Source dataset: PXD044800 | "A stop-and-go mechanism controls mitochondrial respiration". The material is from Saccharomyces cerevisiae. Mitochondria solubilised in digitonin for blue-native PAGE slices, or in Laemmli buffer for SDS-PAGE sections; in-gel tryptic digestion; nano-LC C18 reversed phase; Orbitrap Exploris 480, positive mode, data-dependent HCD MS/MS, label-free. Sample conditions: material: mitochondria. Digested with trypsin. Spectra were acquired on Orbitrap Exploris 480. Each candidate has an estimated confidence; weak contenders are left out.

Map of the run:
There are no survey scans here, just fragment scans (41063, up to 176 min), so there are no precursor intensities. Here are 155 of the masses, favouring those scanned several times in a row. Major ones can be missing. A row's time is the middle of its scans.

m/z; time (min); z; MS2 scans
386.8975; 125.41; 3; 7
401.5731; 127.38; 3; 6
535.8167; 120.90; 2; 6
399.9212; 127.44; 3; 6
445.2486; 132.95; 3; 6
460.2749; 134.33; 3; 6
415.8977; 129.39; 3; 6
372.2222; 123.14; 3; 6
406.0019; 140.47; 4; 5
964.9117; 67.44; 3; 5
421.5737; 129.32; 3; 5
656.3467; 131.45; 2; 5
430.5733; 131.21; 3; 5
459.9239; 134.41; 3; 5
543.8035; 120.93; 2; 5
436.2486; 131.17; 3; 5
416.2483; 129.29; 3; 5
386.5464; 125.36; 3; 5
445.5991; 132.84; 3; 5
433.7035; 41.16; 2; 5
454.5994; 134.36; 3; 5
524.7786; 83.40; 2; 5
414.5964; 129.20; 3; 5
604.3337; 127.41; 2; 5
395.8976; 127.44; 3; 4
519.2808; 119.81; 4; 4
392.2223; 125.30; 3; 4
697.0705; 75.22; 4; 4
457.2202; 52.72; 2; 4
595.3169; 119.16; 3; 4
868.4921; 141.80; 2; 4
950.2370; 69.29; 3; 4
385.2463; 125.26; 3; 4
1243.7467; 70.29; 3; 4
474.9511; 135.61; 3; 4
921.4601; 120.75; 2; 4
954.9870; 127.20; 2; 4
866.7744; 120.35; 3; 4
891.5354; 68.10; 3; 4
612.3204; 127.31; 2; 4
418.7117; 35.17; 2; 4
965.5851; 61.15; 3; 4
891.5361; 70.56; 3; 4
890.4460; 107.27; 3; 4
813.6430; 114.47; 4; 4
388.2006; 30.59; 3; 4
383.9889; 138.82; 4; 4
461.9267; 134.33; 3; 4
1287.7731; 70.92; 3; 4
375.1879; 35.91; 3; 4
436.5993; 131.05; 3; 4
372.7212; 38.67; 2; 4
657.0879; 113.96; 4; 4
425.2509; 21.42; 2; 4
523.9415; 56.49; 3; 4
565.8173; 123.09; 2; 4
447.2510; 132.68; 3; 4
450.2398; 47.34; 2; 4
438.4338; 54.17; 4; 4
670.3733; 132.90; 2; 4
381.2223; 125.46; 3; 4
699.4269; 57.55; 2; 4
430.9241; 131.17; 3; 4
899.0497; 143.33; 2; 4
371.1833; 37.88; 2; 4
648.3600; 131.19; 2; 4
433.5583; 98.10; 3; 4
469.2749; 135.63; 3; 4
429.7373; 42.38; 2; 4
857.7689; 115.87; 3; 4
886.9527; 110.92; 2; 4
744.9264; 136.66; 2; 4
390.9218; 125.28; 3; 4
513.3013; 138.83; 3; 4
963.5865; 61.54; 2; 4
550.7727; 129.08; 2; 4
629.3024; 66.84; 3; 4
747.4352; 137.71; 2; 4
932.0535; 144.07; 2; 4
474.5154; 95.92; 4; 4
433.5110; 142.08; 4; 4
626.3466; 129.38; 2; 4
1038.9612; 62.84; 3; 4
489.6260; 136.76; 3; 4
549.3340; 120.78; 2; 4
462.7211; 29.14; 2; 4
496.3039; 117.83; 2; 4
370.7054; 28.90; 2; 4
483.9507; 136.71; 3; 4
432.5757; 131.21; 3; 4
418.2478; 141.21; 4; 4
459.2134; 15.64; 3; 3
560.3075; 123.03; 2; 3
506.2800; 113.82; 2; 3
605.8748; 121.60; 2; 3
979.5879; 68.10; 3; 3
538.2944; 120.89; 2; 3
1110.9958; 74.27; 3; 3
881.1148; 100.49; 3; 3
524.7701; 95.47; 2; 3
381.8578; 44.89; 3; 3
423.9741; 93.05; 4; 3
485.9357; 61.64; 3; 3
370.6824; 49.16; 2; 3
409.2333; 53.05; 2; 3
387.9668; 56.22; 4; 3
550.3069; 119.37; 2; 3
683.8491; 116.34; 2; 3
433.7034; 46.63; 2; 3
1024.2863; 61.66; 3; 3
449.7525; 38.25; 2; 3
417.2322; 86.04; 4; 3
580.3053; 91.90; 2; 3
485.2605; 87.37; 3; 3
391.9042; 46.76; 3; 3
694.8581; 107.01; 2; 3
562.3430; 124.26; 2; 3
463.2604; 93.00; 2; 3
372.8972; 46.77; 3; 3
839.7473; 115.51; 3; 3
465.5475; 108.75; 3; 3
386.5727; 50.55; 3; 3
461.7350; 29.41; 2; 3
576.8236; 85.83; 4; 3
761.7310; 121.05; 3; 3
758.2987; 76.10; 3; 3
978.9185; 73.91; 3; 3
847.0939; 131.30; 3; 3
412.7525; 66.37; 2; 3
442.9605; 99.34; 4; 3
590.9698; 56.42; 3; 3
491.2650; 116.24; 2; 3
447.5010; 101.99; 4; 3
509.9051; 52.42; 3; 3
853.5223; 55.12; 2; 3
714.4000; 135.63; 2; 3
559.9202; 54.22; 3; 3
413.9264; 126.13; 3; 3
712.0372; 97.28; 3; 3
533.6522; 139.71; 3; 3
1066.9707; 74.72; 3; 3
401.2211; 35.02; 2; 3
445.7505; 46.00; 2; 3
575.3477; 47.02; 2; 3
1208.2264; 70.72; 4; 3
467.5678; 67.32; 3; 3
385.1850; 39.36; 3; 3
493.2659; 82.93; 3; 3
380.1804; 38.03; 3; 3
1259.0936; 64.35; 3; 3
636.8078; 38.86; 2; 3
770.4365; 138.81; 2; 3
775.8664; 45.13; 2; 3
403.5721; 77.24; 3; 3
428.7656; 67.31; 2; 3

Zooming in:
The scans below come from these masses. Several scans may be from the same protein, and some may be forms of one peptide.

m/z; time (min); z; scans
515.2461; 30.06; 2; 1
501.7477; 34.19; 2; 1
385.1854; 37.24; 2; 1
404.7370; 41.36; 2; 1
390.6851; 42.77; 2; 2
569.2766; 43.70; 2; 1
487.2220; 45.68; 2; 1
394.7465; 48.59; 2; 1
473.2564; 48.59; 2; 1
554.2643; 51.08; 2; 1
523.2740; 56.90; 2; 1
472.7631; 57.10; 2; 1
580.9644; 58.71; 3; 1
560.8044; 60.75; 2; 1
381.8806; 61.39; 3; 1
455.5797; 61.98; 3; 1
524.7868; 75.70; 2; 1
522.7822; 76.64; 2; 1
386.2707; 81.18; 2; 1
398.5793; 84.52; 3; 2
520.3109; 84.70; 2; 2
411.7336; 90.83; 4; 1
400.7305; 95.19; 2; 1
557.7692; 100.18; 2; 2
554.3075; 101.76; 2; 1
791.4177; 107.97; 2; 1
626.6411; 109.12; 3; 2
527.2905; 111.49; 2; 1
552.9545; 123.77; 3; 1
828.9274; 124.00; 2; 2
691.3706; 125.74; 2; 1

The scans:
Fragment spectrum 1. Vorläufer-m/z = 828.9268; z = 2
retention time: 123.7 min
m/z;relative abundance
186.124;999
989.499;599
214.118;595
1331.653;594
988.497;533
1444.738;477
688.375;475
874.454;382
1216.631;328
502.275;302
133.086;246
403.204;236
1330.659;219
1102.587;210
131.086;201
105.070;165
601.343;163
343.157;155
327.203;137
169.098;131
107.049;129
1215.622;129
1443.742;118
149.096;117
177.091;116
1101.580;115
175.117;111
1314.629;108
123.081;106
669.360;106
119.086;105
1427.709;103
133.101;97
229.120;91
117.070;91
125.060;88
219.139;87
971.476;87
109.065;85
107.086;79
Peptide call: NVLDNLNWSVVNNR
Estimated confidence: near certain
Fragment assignments: 175.12 y1 | 186.12 a2 | 214.12 b2 | 229.12 int(LD) | 327.20 b3 | 403.20 y3 | 502.28 y4 | 601.34 y5 | 669.36 b6 | 688.38 y6 | 874.45 y7 | 971.48 y8-NH3 | 988.50 y8 | 989.50 y8 iso1 | 1101.58 y9 | 1215.62 y10 | 1330.66 y11 | 1443.74 y12

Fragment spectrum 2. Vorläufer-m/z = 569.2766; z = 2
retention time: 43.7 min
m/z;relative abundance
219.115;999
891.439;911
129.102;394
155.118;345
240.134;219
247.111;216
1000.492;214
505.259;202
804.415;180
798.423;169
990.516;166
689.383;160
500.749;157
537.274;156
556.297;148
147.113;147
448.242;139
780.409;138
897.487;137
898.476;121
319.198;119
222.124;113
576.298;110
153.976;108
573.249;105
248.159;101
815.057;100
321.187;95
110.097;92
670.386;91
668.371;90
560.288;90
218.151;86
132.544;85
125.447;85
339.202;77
Peptide call: M[Oxidation]VSDIQEATK
Estimated confidence: near certain
Fragment assignments: 129.10 y1-H2O | 147.11 y1 | 219.12 a2 | 247.11 b2 | 248.16 y2 | 319.20 y3 | 448.24 y4 | 537.27 parent-CH4SO^2+ | 576.30 y5 | 689.38 y6 | 804.42 y7 | 891.44 y8 | 990.52 y9

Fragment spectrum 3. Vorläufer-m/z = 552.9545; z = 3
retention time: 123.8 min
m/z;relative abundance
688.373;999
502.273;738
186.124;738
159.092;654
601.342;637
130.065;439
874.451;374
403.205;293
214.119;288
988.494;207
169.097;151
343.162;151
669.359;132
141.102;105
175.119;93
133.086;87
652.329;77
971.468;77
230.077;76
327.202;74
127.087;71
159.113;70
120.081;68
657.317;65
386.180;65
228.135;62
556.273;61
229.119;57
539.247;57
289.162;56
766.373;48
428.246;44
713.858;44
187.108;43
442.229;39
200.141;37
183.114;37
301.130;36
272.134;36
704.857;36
Same neutral mass as scan 1, at another charge and at about the same time. Shared peaks include scan 1's b6, y1, y3, y4, y5, y6, y7 and y8.
Peptide call: NVLDNLNWSVVNNR
Estimated confidence: near certain
Fragment assignments: 159.09 Imm-W | 159.11 int(SV-CO) | 169.10 int(SV-H2O) | 175.12 y1 | 186.12 a2 | 187.11 int(SV) | 200.14 int(NL-CO) | 214.12 b2 | 228.14 int(NL) | 229.12 int(LD) | 230.08 int(DN) | 272.13 y2-NH3 | 289.16 y2 | 301.13 int(NW) | 327.20 b3 | 343.16 int(LDN) | 386.18 y3-NH3 | 403.21 y3 | 442.23 b4 | 502.27 y4 | 539.25 b5-NH3 | 556.27 b5 | 601.34 y5 | 652.33 b6-NH3 | 657.32 y11-NH3^2+ | 669.36 b6 | 688.37 y6 | 713.86 y12-NH3^2+ | 766.37 b7-NH3 | 874.45 y7 | 971.47 y8-NH3 | 988.49 y8

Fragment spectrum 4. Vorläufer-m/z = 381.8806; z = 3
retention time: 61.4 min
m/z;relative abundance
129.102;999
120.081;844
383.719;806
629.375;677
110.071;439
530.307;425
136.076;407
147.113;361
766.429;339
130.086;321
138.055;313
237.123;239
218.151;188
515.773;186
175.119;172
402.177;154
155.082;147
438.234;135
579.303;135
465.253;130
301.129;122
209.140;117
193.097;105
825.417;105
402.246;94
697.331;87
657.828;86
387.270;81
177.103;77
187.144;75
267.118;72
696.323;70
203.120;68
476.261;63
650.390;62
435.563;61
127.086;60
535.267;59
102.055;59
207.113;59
Peptide call: ITYHVQNLR
Estimated confidence: near certain
Fragment assignments: 110.07 Imm-H | 136.08 Imm-Y | 175.12 y1 | 187.14 a2 | 301.13 int(YH) | 383.72 y6^2+ | 402.18 int(TYH) | 402.25 y3 | 465.25 y7^2+ | 476.26 b8-H2O^2+ | 515.77 y8^2+ | 530.31 y4 | 629.38 y5 | 766.43 y6

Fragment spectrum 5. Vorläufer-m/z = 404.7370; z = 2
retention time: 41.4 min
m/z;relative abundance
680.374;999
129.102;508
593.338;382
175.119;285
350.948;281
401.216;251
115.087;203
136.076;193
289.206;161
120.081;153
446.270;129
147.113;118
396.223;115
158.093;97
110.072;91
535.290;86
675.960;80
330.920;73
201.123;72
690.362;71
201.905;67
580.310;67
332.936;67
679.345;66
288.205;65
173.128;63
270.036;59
Peptide call: KSFSALR
Estimated confidence: near certain
Fragment assignments: 120.08 Imm-F | 158.09 y1-NH3 | 175.12 y1 | 288.21 y2 | 396.22 parent-NH3^2+ | 446.27 y4 | 593.34 y5 | 680.37 y6

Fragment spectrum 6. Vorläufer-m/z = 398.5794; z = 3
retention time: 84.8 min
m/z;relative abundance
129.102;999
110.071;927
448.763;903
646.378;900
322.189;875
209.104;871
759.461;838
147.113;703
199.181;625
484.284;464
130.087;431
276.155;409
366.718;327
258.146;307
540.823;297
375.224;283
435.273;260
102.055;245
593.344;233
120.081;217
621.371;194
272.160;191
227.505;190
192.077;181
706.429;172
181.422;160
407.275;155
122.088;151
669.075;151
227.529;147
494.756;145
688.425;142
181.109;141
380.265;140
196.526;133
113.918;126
Peptide call: LLAHIGTLVEK
Estimated confidence: near certain
Fragment assignments: 102.06 Imm-E | 110.07 Imm-H | 129.10 y1-H2O | 130.09 y1-NH3 | 147.11 y1 | 181.11 int(AH-CO) | 199.18 a2 | 209.10 int(AH) | 258.15 y2-H2O | 272.16 int(IGT) | 276.16 y2 | 322.19 int(LAH) | 375.22 y3 | 407.28 a4 | 435.27 b4 | 448.76 y8^2+ | 484.28 y9^2+ | 540.82 y10^2+ | 646.38 y6 | 706.43 b7 | 759.46 y7

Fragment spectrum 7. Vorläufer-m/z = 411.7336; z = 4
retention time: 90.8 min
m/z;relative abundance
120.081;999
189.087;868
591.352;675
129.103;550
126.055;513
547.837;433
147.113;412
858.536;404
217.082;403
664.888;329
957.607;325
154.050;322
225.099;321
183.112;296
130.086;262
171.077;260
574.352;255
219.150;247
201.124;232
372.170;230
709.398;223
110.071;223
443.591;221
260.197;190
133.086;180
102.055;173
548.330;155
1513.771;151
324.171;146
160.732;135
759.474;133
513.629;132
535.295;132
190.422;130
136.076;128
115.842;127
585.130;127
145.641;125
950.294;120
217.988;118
Peptide call: SEVFSHVVK[Carbamidomethyl]SINIK
Estimated confidence: very likely
Fragment assignments: 102.06 Imm-E | 110.07 Imm-H | 120.08 Imm-F | 129.10 y1-H2O | 130.09 y1-NH3 | 147.11 y1 | 183.11 int(SI-H2O) | 189.09 a2 | 201.12 int(SI) | 217.08 b2 | 225.10 int(SH) | 260.20 y2 | 443.59 y11^3+ | 547.84 y9^2+ | 574.35 y5 | 591.35 y10^2+ | 664.89 y11^2+ | 759.47 y6 | 858.54 y7 | 957.61 y8

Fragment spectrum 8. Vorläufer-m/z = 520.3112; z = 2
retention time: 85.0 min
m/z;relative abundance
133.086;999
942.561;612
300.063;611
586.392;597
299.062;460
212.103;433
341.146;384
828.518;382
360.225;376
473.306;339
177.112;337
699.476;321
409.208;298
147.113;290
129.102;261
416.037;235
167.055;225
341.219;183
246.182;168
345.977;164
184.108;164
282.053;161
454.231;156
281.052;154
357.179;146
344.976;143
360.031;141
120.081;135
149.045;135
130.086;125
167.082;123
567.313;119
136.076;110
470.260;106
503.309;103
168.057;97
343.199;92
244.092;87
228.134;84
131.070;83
Peptide call: PNEILINVK
Estimated confidence: near certain
Fragment assignments: 129.10 y1-H2O | 130.09 y1-NH3 | 147.11 y1 | 184.11 a2 | 212.10 b2 | 228.13 int(IN) | 244.09 int(NE) | 246.18 y2 | 341.15 b3 | 341.22 int(LIN) | 343.20 y3-NH3 | 357.18 int(NEI) | 360.23 y3 | 454.23 b4 | 470.26 int(NEIL) | 473.31 y4 | 567.31 b5 | 586.39 y5 | 699.48 y6 | 828.52 y7 | 942.56 y8

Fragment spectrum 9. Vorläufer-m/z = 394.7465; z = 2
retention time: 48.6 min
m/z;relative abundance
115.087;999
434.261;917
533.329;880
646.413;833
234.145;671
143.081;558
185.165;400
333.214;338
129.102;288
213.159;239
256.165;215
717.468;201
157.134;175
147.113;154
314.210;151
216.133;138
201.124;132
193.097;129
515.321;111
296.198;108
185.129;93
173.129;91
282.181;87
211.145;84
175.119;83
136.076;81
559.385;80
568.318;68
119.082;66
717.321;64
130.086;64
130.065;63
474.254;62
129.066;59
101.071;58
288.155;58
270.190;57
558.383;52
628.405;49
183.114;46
Peptide call: AALVTVSK
Estimated confidence: near certain
Fragment assignments: 115.09 a2 | 129.10 y1-H2O | 130.09 y1-NH3 | 143.08 b2 | 147.11 y1 | 157.13 int(AL-CO) | 173.13 int(VT-CO) | 183.11 int(VT-H2O) | 185.13 int(AL) | 185.17 int(LV-CO) | 201.12 int(VT) | 213.16 int(LV) | 216.13 y2-H2O | 234.15 y2 | 256.17 b3 | 288.16 int(TVS) | 296.20 int(LVT-H2O) | 314.21 int(LVT) | 333.21 y3 | 434.26 y4 | 515.32 y5-H2O | 533.33 y5 | 628.41 y6-H2O | 646.41 y6

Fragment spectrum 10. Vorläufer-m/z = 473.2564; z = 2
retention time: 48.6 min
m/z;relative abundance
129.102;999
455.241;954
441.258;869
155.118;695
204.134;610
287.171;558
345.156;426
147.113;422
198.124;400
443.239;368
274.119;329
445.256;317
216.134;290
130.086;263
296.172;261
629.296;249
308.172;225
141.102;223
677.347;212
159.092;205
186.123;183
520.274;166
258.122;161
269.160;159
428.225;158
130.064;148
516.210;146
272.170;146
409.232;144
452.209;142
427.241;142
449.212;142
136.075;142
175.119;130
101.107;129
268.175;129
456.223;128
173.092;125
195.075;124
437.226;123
Peptide call: [Gln->pyro-Glu]-QM[Oxidation]KELIGK
Estimated confidence: near certain
Fragment assignments: 101.11 Imm-K | 129.10 y1-H2O | 130.09 y1-NH3 | 147.11 y1 | 186.12 y2-H2O | 195.08 b2-CH4SO | 204.13 y2 | 409.23 y7-NH3^2+ | 441.26 parent-CH4SO^2+ | 516.21 b4 | 629.30 b5

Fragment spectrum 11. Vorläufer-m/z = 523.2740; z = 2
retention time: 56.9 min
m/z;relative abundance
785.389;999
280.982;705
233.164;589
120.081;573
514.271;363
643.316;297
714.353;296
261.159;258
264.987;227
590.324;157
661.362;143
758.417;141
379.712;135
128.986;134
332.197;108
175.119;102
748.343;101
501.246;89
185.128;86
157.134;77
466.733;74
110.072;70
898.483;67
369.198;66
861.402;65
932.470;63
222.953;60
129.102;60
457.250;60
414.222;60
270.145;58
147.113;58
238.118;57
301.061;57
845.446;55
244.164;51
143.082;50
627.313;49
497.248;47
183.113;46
Peptide call: FLAAEGPNAR
Estimated confidence: near certain
Fragment assignments: 120.08 Imm-F | 143.08 int(AA) | 157.13 int(LA-CO) | 175.12 y1 | 185.13 int(LA) | 233.16 a2 | 261.16 b2 | 332.20 b3 | 457.25 y4 | 497.25 y5-NH3 | 514.27 y5 | 643.32 y6 | 714.35 y7 | 785.39 y8 | 898.48 y9

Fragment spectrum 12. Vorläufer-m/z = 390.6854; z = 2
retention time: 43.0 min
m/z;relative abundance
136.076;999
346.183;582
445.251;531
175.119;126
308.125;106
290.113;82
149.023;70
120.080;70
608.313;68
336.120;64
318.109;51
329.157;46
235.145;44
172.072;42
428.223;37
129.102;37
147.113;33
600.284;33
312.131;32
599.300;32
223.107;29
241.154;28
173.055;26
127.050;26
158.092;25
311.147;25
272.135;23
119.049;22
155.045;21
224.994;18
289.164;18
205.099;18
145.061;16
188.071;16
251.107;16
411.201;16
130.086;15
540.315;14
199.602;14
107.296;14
Peptide call: DGYVGNR
Estimated confidence: toss-up
Other contenders: DYGVGNR [long shot]
These differ by one swap of neighbours.
Fragment assignments for the first candidate: 136.08 Imm-Y | 145.06 a2 | 155.05 b2-H2O | 158.09 y1-NH3 | 172.07 int(GN) | 173.06 b2 | 175.12 y1 | 272.14 y2-NH3 | 289.16 y2 | 308.13 a3 | 318.11 b3-H2O | 329.16 y3-NH3 | 336.12 b3 | 346.18 y3 | 428.22 y4-NH3 | 445.25 y4 | 608.31 y5

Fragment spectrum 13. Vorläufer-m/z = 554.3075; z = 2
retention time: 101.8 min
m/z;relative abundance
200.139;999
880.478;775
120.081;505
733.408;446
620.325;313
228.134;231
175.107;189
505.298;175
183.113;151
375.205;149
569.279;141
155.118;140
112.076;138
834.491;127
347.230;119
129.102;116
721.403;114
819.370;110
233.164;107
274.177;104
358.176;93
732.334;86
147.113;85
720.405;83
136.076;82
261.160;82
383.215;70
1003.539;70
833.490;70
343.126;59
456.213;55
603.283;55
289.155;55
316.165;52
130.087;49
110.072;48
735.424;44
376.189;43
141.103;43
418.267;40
Peptide call: NLFIDSASLK
Estimated confidence: near certain
Fragment assignments: 120.08 Imm-F | 129.10 y1-H2O | 130.09 y1-NH3 | 147.11 y1 | 200.14 a2 | 228.13 b2 | 233.16 int(LF-CO) | 261.16 int(LF) | 347.23 y3 | 358.18 b3-NH3 | 375.21 b3 | 376.19 int(FID) | 418.27 y4 | 505.30 y5 | 620.33 y6 | 733.41 y7 | 880.48 y8

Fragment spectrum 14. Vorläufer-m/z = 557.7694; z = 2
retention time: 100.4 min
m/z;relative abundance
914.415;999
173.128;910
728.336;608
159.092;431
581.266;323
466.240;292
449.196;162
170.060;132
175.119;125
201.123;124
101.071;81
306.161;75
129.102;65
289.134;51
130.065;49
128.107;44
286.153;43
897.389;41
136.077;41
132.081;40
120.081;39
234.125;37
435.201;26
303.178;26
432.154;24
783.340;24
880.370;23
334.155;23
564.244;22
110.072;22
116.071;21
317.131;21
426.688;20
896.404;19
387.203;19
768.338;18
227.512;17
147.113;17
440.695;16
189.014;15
Peptide call: TVWFDYQR
Estimated confidence: near certain
Fragment assignments: 101.07 Imm-Q | 120.08 Imm-F | 136.08 Imm-Y | 159.09 Imm-W | 173.13 a2 | 175.12 y1 | 201.12 b2 | 286.15 y2-NH3 | 303.18 y2 | 306.16 int(WF-CO) | 334.16 int(WF) | 387.20 b3 | 449.20 y6-NH3^2+ | 466.24 y3 | 564.24 y4-NH3 | 581.27 y4 | 728.34 y5 | 896.40 y6-H2O | 897.39 y6-NH3 | 914.42 y6

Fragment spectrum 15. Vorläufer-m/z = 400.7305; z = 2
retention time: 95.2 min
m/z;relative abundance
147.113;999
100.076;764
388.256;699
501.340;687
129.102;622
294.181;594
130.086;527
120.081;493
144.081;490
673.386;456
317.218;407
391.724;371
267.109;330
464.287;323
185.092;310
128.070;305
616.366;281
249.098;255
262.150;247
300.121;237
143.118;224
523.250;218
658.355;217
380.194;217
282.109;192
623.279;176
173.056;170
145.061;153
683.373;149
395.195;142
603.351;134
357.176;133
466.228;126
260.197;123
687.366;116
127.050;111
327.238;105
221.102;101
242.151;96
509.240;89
Peptide call: [Formyl]-VGDLAGIK
Estimated confidence: likely
Fragment assignments: 100.08 a1 | 128.07 b1 | 129.10 y1-H2O | 130.09 y1-NH3 | 145.06 int(GD-CO) | 147.11 y1 | 173.06 int(GD) | 185.09 b2 | 242.15 int(LAG) | 260.20 y2 | 282.11 b3-H2O | 300.12 b3 | 317.22 y3 | 357.18 int(GDLA) | 388.26 y4 | 391.72 parent-H2O^2+ | 395.20 b4-H2O | 466.23 b5-H2O | 501.34 y5 | 523.25 b6-H2O | 616.37 y6 | 673.39 y7

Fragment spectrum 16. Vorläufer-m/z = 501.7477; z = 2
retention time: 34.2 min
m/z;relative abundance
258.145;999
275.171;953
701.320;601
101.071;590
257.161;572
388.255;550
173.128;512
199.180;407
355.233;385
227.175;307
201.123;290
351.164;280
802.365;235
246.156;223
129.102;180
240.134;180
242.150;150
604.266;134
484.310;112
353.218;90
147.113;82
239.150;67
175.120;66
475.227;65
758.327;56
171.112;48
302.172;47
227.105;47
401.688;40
Peptide call: SITPENDAR
Estimated confidence: near certain
Fragment assignments: 173.13 a2 | 175.12 y1 | 201.12 b2 | 246.16 y2 | 302.17 b3 | 351.16 y6^2+ | 401.69 y7^2+ | 475.23 y4 | 604.27 y5 | 701.32 y6 | 802.37 y7

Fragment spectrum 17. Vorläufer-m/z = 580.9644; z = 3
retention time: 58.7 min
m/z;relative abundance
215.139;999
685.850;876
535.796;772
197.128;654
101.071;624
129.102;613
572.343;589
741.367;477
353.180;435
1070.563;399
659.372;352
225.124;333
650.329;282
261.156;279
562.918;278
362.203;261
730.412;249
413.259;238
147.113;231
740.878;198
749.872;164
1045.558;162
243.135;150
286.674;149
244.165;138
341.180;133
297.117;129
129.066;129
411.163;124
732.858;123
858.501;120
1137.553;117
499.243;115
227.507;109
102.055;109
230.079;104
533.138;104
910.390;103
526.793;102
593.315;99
Peptide call: ELQANDPDKASPLTNK
Estimated confidence: near certain
Fragment assignments: 101.07 Imm-Q | 102.06 a1 | 129.10 y1-H2O | 147.11 y1 | 215.14 a2 | 225.12 b2-H2O | 230.08 int(ND) | 243.14 b2 | 261.16 y2 | 286.67 y5^2+ | 341.18 int(PDK) | 353.18 b3-H2O | 362.20 y3 | 526.79 y10-H2O^2+ | 535.80 y10^2+ | 572.34 y5 | 593.32 y11^2+ | 650.33 y12^2+ | 659.37 y6 | 685.85 y13^2+ | 730.41 y7 | 740.88 b14^2+ | 741.37 y14-NH3^2+ | 749.87 y14^2+ | 858.50 y8

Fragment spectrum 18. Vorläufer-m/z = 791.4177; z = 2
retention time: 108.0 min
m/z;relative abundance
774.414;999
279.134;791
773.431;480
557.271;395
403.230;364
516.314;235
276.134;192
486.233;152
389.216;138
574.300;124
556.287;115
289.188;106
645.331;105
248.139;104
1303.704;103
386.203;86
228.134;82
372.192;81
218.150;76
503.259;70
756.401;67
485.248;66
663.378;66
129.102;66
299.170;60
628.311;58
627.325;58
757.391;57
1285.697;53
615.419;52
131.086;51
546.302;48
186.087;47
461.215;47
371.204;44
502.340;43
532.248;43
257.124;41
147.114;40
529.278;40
Peptide call: KLFILTSNNNGTPY
Estimated confidence: toss-up
Fragment assignments: 279.13 y2 | 502.34 b4 | 615.42 b5 | 1285.70 b12-H2O | 1303.70 b12

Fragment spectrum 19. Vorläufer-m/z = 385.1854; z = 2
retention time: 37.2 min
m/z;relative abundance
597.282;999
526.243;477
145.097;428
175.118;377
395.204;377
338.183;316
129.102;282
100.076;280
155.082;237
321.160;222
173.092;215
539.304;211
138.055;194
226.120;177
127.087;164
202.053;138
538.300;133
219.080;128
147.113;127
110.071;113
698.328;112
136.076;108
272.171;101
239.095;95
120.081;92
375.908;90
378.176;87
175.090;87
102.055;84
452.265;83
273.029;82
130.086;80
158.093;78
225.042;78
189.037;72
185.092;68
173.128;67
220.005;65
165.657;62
Peptide call: ATAMGYR
Estimated confidence: near certain
Fragment assignments: 136.08 Imm-Y | 145.10 a2 | 155.08 b2-H2O | 158.09 y1-NH3 | 173.09 b2 | 175.12 y1 | 226.12 b3-H2O | 338.18 y2 | 378.18 y3-NH3 | 395.20 y3 | 526.24 y4 | 597.28 y5 | 698.33 y6

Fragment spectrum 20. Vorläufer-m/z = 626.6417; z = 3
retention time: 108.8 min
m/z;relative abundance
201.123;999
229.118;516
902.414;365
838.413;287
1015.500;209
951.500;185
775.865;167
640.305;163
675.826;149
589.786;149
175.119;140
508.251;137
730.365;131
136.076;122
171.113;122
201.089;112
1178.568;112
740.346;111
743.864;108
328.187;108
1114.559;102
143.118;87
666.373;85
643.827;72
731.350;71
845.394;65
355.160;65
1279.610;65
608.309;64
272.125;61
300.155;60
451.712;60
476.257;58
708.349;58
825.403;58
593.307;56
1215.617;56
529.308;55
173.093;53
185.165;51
Peptide call: DIVAEATYLGDHTM[Oxidation]AVR
Estimated confidence: near certain
Fragment assignments: 136.08 Imm-Y | 143.12 int(VA-CO) | 171.11 int(VA) | 173.09 int(AT) | 175.12 y1 | 201.09 int(AE) | 201.12 a2 | 229.12 b2 | 272.13 int(AEA) | 300.16 int(VAE) | 328.19 b3 | 451.71 y8^2+ | 476.26 y9-CH4SO^2+ | 508.25 y9^2+ | 529.31 y5-CH4SO | 589.79 y10^2+ | 593.31 y5 | 608.31 y11-CH4SO^2+ | 640.31 y11^2+ | 643.83 y12-CH4SO^2+ | 666.37 y6-CH4SO | 675.83 y12^2+ | 708.35 y13-CH4SO^2+ | 730.37 y6 | 731.35 y13-H2O^2+ | 740.35 y13^2+ | 743.86 y14-CH4SO^2+ | 775.87 y14^2+ | 825.40 y15^2+ | 838.41 y8-CH4SO | 845.39 y7 | 902.41 y8 | 951.50 y9-CH4SO | 1015.50 y9 | 1114.56 y10-CH4SO | 1178.57 y10 | 1215.62 y11-CH4SO | 1279.61 y11

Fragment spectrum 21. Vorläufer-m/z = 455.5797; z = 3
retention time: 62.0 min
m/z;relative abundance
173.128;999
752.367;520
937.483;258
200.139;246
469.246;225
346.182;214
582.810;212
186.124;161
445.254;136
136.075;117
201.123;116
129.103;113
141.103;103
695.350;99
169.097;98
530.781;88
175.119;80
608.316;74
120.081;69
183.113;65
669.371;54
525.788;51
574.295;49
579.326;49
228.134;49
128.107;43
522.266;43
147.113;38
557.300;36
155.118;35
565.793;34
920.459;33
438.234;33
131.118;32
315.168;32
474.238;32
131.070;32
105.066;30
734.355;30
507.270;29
Peptide call: SINIK[Carbamidomethyl]GSYVGNR
Estimated confidence: very likely
Fragment assignments: 136.08 Imm-Y | 173.13 a2 | 175.12 y1 | 183.11 b2-H2O | 200.14 int(IN-CO) | 201.12 b2 | 228.13 int(IN) | 315.17 b3 | 346.18 y3 | 445.25 y4 | 469.25 y8^2+ | 525.79 y9^2+ | 574.30 y10-NH3^2+ | 582.81 y10^2+ | 608.32 y5 | 695.35 y6 | 734.36 y7-H2O | 752.37 y7 | 920.46 y8-NH3 | 937.48 y8

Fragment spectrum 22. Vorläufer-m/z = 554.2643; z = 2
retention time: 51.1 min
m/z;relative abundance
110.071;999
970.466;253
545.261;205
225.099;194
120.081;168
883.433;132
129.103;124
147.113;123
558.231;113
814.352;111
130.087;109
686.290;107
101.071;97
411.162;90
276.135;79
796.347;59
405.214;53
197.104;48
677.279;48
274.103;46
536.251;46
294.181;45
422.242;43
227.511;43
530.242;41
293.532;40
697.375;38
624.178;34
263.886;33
Peptide call: HSGEFQQFK
Estimated confidence: near certain
Fragment assignments: 101.07 Imm-Q | 110.07 Imm-H | 120.08 Imm-F | 129.10 y1-H2O | 130.09 y1-NH3 | 147.11 y1 | 197.10 a2 | 225.10 b2 | 274.10 int(SGE) | 276.14 int(FQ) | 294.18 y2 | 405.21 y3-NH3 | 411.16 b4 | 422.24 y3 | 545.26 parent-H2O^2+ | 558.23 b5 | 686.29 b6 | 697.38 y5 | 796.35 b7-H2O | 814.35 b7 | 883.43 y7 | 970.47 y8

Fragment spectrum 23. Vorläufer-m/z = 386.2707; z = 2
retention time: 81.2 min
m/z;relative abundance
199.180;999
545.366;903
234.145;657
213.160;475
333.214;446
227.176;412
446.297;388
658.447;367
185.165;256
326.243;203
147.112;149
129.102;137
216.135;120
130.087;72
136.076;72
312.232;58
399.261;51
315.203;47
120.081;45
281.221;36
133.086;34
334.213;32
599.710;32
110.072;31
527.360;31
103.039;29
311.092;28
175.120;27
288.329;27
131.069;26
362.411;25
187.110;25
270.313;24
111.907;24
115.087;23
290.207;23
Peptide call: LLVLVSK
Estimated confidence: near certain
Fragment assignments: 129.10 y1-H2O | 130.09 y1-NH3 | 147.11 y1 | 185.17 int(LV-CO) | 187.11 int(VS) | 199.18 a2 | 213.16 int(LV) | 216.14 y2-H2O | 227.18 b2 | 234.15 y2 | 315.20 y3-H2O | 326.24 b3 | 333.21 y3 | 399.26 int(VLVS) | 446.30 y4 | 527.36 y5-H2O | 545.37 y5 | 658.45 y6

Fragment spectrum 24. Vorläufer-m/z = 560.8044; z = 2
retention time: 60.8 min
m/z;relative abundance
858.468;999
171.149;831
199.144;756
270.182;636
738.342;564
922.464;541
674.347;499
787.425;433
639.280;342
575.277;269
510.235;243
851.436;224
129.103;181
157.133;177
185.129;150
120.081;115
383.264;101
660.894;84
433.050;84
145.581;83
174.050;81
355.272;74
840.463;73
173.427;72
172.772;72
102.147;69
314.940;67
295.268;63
Peptide call: VVAIVESTM[Oxidation]R
Estimated confidence: near certain
Fragment assignments: 157.13 int(AI-CO) | 171.15 a2 | 185.13 int(AI) | 199.14 b2 | 270.18 b3 | 355.27 a4 | 383.26 b4 | 510.24 y4 | 575.28 y5-CH4SO | 639.28 y5 | 674.35 y6-CH4SO | 738.34 y6 | 851.44 y7 | 858.47 y8-CH4SO | 922.46 y8

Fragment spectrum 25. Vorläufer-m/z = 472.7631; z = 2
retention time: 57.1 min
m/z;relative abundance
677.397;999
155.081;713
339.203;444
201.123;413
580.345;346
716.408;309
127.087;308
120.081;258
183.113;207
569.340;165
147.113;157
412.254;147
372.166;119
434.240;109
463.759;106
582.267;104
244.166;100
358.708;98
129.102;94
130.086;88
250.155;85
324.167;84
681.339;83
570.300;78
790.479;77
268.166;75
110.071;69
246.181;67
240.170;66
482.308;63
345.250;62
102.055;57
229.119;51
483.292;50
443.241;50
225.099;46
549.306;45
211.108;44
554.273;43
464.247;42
Peptide call: EVFSHVVK
Estimated confidence: near certain
Fragment assignments: 102.06 a1 | 110.07 Imm-H | 120.08 Imm-F | 129.10 y1-H2O | 130.09 y1-NH3 | 147.11 y1 | 201.12 a2 | 211.11 b2-H2O | 229.12 b2 | 246.18 y2 | 324.17 int(SHV) | 345.25 y3 | 358.71 y6^2+ | 372.17 int(FSH) | 463.76 parent-H2O^2+ | 464.25 parent-NH3^2+ | 482.31 y4 | 569.34 y5 | 582.27 b5-H2O | 681.34 b6-H2O | 716.41 y6

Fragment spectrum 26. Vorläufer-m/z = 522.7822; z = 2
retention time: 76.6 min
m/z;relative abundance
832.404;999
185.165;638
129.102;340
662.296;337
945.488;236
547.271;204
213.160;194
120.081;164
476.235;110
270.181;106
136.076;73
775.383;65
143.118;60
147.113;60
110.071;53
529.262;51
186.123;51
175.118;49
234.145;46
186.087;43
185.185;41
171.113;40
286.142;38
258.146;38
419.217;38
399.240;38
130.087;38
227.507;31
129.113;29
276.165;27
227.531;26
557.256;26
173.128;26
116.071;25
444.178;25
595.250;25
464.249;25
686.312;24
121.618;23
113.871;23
Peptide call: VLGIDAGE[Methyl]EK
Estimated confidence: likely
Other contenders: VLGIDAGEE[Methyl]K [long shot]
Positional isomers that this scan does not fully resolve.
Fragment assignments for the first candidate: 129.10 y1-H2O | 130.09 y1-NH3 | 143.12 int(LG-CO) | 147.11 y1 | 171.11 int(LG) | 185.17 a2 | 213.16 b2 | 258.15 y2-H2O | 270.18 b3 | 286.14 int(GID) | 419.22 y3 | 476.24 y4 | 529.26 y5-H2O | 547.27 y5 | 662.30 y6 | 775.38 y7 | 832.40 y8 | 945.49 y9

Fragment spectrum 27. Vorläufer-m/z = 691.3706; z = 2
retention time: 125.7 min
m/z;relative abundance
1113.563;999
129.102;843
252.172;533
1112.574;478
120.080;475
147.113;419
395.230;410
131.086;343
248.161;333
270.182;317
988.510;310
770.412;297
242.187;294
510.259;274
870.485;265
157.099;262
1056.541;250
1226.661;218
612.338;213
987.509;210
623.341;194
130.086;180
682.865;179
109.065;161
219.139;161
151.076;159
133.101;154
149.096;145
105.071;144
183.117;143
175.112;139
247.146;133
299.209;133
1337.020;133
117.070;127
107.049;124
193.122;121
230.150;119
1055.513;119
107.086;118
Peptide call: [Formyl]-KLGGEVFIDFTK
Estimated confidence: very likely
Fragment assignments: 120.08 Imm-F | 129.10 a1 | 130.09 y1-NH3 | 147.11 y1 | 157.10 b1 | 230.15 y2-H2O | 242.19 a2 | 247.15 int(VF) | 248.16 y2 | 252.17 b2-H2O | 270.18 b2 | 299.21 a3 | 395.23 y3 | 510.26 y4 | 612.34 b6 | 623.34 y5 | 682.87 parent-NH3^2+ | 770.41 y6 | 987.51 b9 | 1112.57 y10

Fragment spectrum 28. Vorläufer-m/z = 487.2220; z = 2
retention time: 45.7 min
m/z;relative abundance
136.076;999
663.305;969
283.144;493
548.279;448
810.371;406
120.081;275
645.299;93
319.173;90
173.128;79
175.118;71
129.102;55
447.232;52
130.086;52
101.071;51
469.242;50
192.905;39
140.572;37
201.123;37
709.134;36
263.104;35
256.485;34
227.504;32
Peptide call: YFDTQSGR
Estimated confidence: near certain
Fragment assignments: 101.07 Imm-Q | 120.08 Imm-F | 136.08 Imm-Y | 175.12 y1 | 263.10 int(FD) | 283.14 a2 | 319.17 y3 | 447.23 y4 | 548.28 y5 | 645.30 y6-H2O | 663.31 y6 | 810.37 y7

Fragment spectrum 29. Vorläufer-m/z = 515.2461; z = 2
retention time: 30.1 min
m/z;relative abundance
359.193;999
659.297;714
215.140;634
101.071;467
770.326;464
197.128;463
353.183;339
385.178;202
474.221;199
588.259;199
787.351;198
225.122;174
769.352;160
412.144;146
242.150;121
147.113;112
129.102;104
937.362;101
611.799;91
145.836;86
Peptide call: ELQANDPDK
Estimated confidence: near certain
Fragment assignments: 101.07 Imm-Q | 129.10 y1-H2O | 147.11 y1 | 215.14 a2 | 225.12 b2-H2O | 242.15 int(LQ) | 353.18 b3-H2O | 359.19 y3 | 385.18 y7-H2O^2+ | 474.22 y4 | 588.26 y5 | 659.30 y6 | 769.35 y7-H2O | 770.33 y7-NH3 | 787.35 y7

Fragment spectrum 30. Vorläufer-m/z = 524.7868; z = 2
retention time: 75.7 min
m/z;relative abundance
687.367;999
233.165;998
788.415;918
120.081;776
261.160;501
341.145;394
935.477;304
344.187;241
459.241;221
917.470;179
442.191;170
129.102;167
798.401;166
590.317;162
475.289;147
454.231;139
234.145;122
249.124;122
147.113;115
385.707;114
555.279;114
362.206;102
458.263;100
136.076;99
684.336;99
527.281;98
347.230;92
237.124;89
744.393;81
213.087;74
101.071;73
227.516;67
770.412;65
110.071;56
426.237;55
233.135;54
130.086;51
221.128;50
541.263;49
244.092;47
Peptide call: IFTPDQISK
Estimated confidence: near certain
Fragment assignments: 101.07 Imm-Q | 120.08 Imm-F | 129.10 y1-H2O | 130.09 y1-NH3 | 147.11 y1 | 213.09 int(PD) | 221.13 int(FT-CO) | 233.17 a2 | 234.15 y2 | 244.09 int(DQ) | 249.12 int(FT) | 261.16 b2 | 341.15 int(PDQ) | 344.19 y6^2+ | 347.23 y3 | 362.21 b3 | 385.71 y7-H2O^2+ | 442.19 int(TPDQ) | 454.23 int(PDQI) | 458.26 y4-NH3 | 459.24 y8-H2O^2+ | 475.29 y4 | 541.26 int(PDQIS) | 590.32 y5 | 684.34 b6-H2O | 687.37 y6 | 770.41 y7-H2O | 788.42 y7 | 798.40 b7-NH3 | 917.47 y8-H2O | 935.48 y8

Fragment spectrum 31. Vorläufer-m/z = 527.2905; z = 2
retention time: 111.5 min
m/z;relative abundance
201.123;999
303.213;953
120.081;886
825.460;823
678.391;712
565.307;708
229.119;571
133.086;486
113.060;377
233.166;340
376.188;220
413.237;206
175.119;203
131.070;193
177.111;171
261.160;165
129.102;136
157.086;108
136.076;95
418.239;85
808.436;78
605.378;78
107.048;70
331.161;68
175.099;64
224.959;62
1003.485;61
Peptide call: DLFIFDKR
Estimated confidence: near certain
Fragment assignments: 120.08 Imm-F | 175.12 y1 | 201.12 a2 | 229.12 b2 | 233.17 int(LF-CO) | 261.16 int(LF) | 303.21 y2 | 376.19 b3 | 413.24 y6^2+ | 418.24 y3 | 565.31 y4 | 678.39 y5 | 808.44 y6-NH3 | 825.46 y6

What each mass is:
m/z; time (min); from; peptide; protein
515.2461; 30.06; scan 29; ELQANDPDK; POX1
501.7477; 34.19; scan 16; SITPENDAR; TES1
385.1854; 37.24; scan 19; ATAMGYR; ADH3
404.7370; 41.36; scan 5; KSFSALR; AIM19
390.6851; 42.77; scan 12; DGYVGNR (uncertain); -
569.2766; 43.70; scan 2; M[Oxidation]VSDIQEATK; ADH3
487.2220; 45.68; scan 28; YFDTQSGR; TES1
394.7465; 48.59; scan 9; AALVTVSK; POX1
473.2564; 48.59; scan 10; [Gln->pyro-Glu]-QM[Oxidation]KELIGK; RSM26
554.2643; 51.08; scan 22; HSGEFQQFK; POX1
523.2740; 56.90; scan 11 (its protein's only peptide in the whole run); FLAAEGPNAR; PEX2 (rests on one peptide)
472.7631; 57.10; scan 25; EVFSHVVK; ADH3
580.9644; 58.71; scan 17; ELQANDPDKASPLTNK; POX1
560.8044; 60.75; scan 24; VVAIVESTM[Oxidation]R; ACH1
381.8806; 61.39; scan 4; ITYHVQNLR; TES1
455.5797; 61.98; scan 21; SINIK[Carbamidomethyl]GSYVGNR; ADH3
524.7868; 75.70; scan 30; IFTPDQISK; POX1
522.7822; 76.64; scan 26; VLGIDAGE[Methyl]EK (site uncertain); ADH3
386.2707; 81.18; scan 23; LLVLVSK; POX1
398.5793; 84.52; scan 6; LLAHIGTLVEK; POX1
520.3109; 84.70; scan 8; PNEILINVK; ADH3 (or a close relative)
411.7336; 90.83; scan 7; SEVFSHVVK[Carbamidomethyl]SINIK; ADH3
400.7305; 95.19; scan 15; [Formyl]-VGDLAGIK (uncertain); ADH3, if the peptide is right
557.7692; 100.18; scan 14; TVWFDYQR; RSM26
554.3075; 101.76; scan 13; NLFIDSASLK; POX1
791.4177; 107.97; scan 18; KLFILTSNNNGTPY (uncertain); RSM26, if the peptide is right
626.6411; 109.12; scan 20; DIVAEATYLGDHTM[Oxidation]AVR; COX3
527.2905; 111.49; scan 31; DLFIFDKR; POX1
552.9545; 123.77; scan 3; NVLDNLNWSVVNNR; RSM26
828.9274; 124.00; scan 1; NVLDNLNWSVVNNR; RSM26
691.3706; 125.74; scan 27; [Formyl]-KLGGEVFIDFTK; ADH3

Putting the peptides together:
- Scans 1, 3, 10 and 14: 3 peptides of Small ribosomal subunit protein mS42 (RSM26, P47141). These scans cover residues 36-43, 199-206 and 246-259 of its 266 residues. Scan 18 may belong here too.
- Scans 2, 7, 8, 19, 21, 25, 26 and 27: 8 peptides of Alcohol dehydrogenase 3, mitochondrial (ADH3, P07246). These scans cover residues 58-66, 218-234, 240-251, 255-264 and 306-326 of its 375 residues. 1 of the peptides could also come from a close relative. Scan 15 may belong here too.
- Scans 4, 16 and 28: 3 peptides of Peroxisomal acyl-coenzyme A thioester hydrolase 1 (TES1, P41903). These scans cover residues 80-88, 240-248 and 319-326 of its 349 residues.
- Scans 6, 9, 13, 17, 22, 23, 29, 30 and 31: 9 peptides of Acyl-coenzyme A oxidase (POX1, P13711). These scans cover residues 109-132, 425-432, 436-445, 561-571, 581-587 and 633-650 of its 748 residues.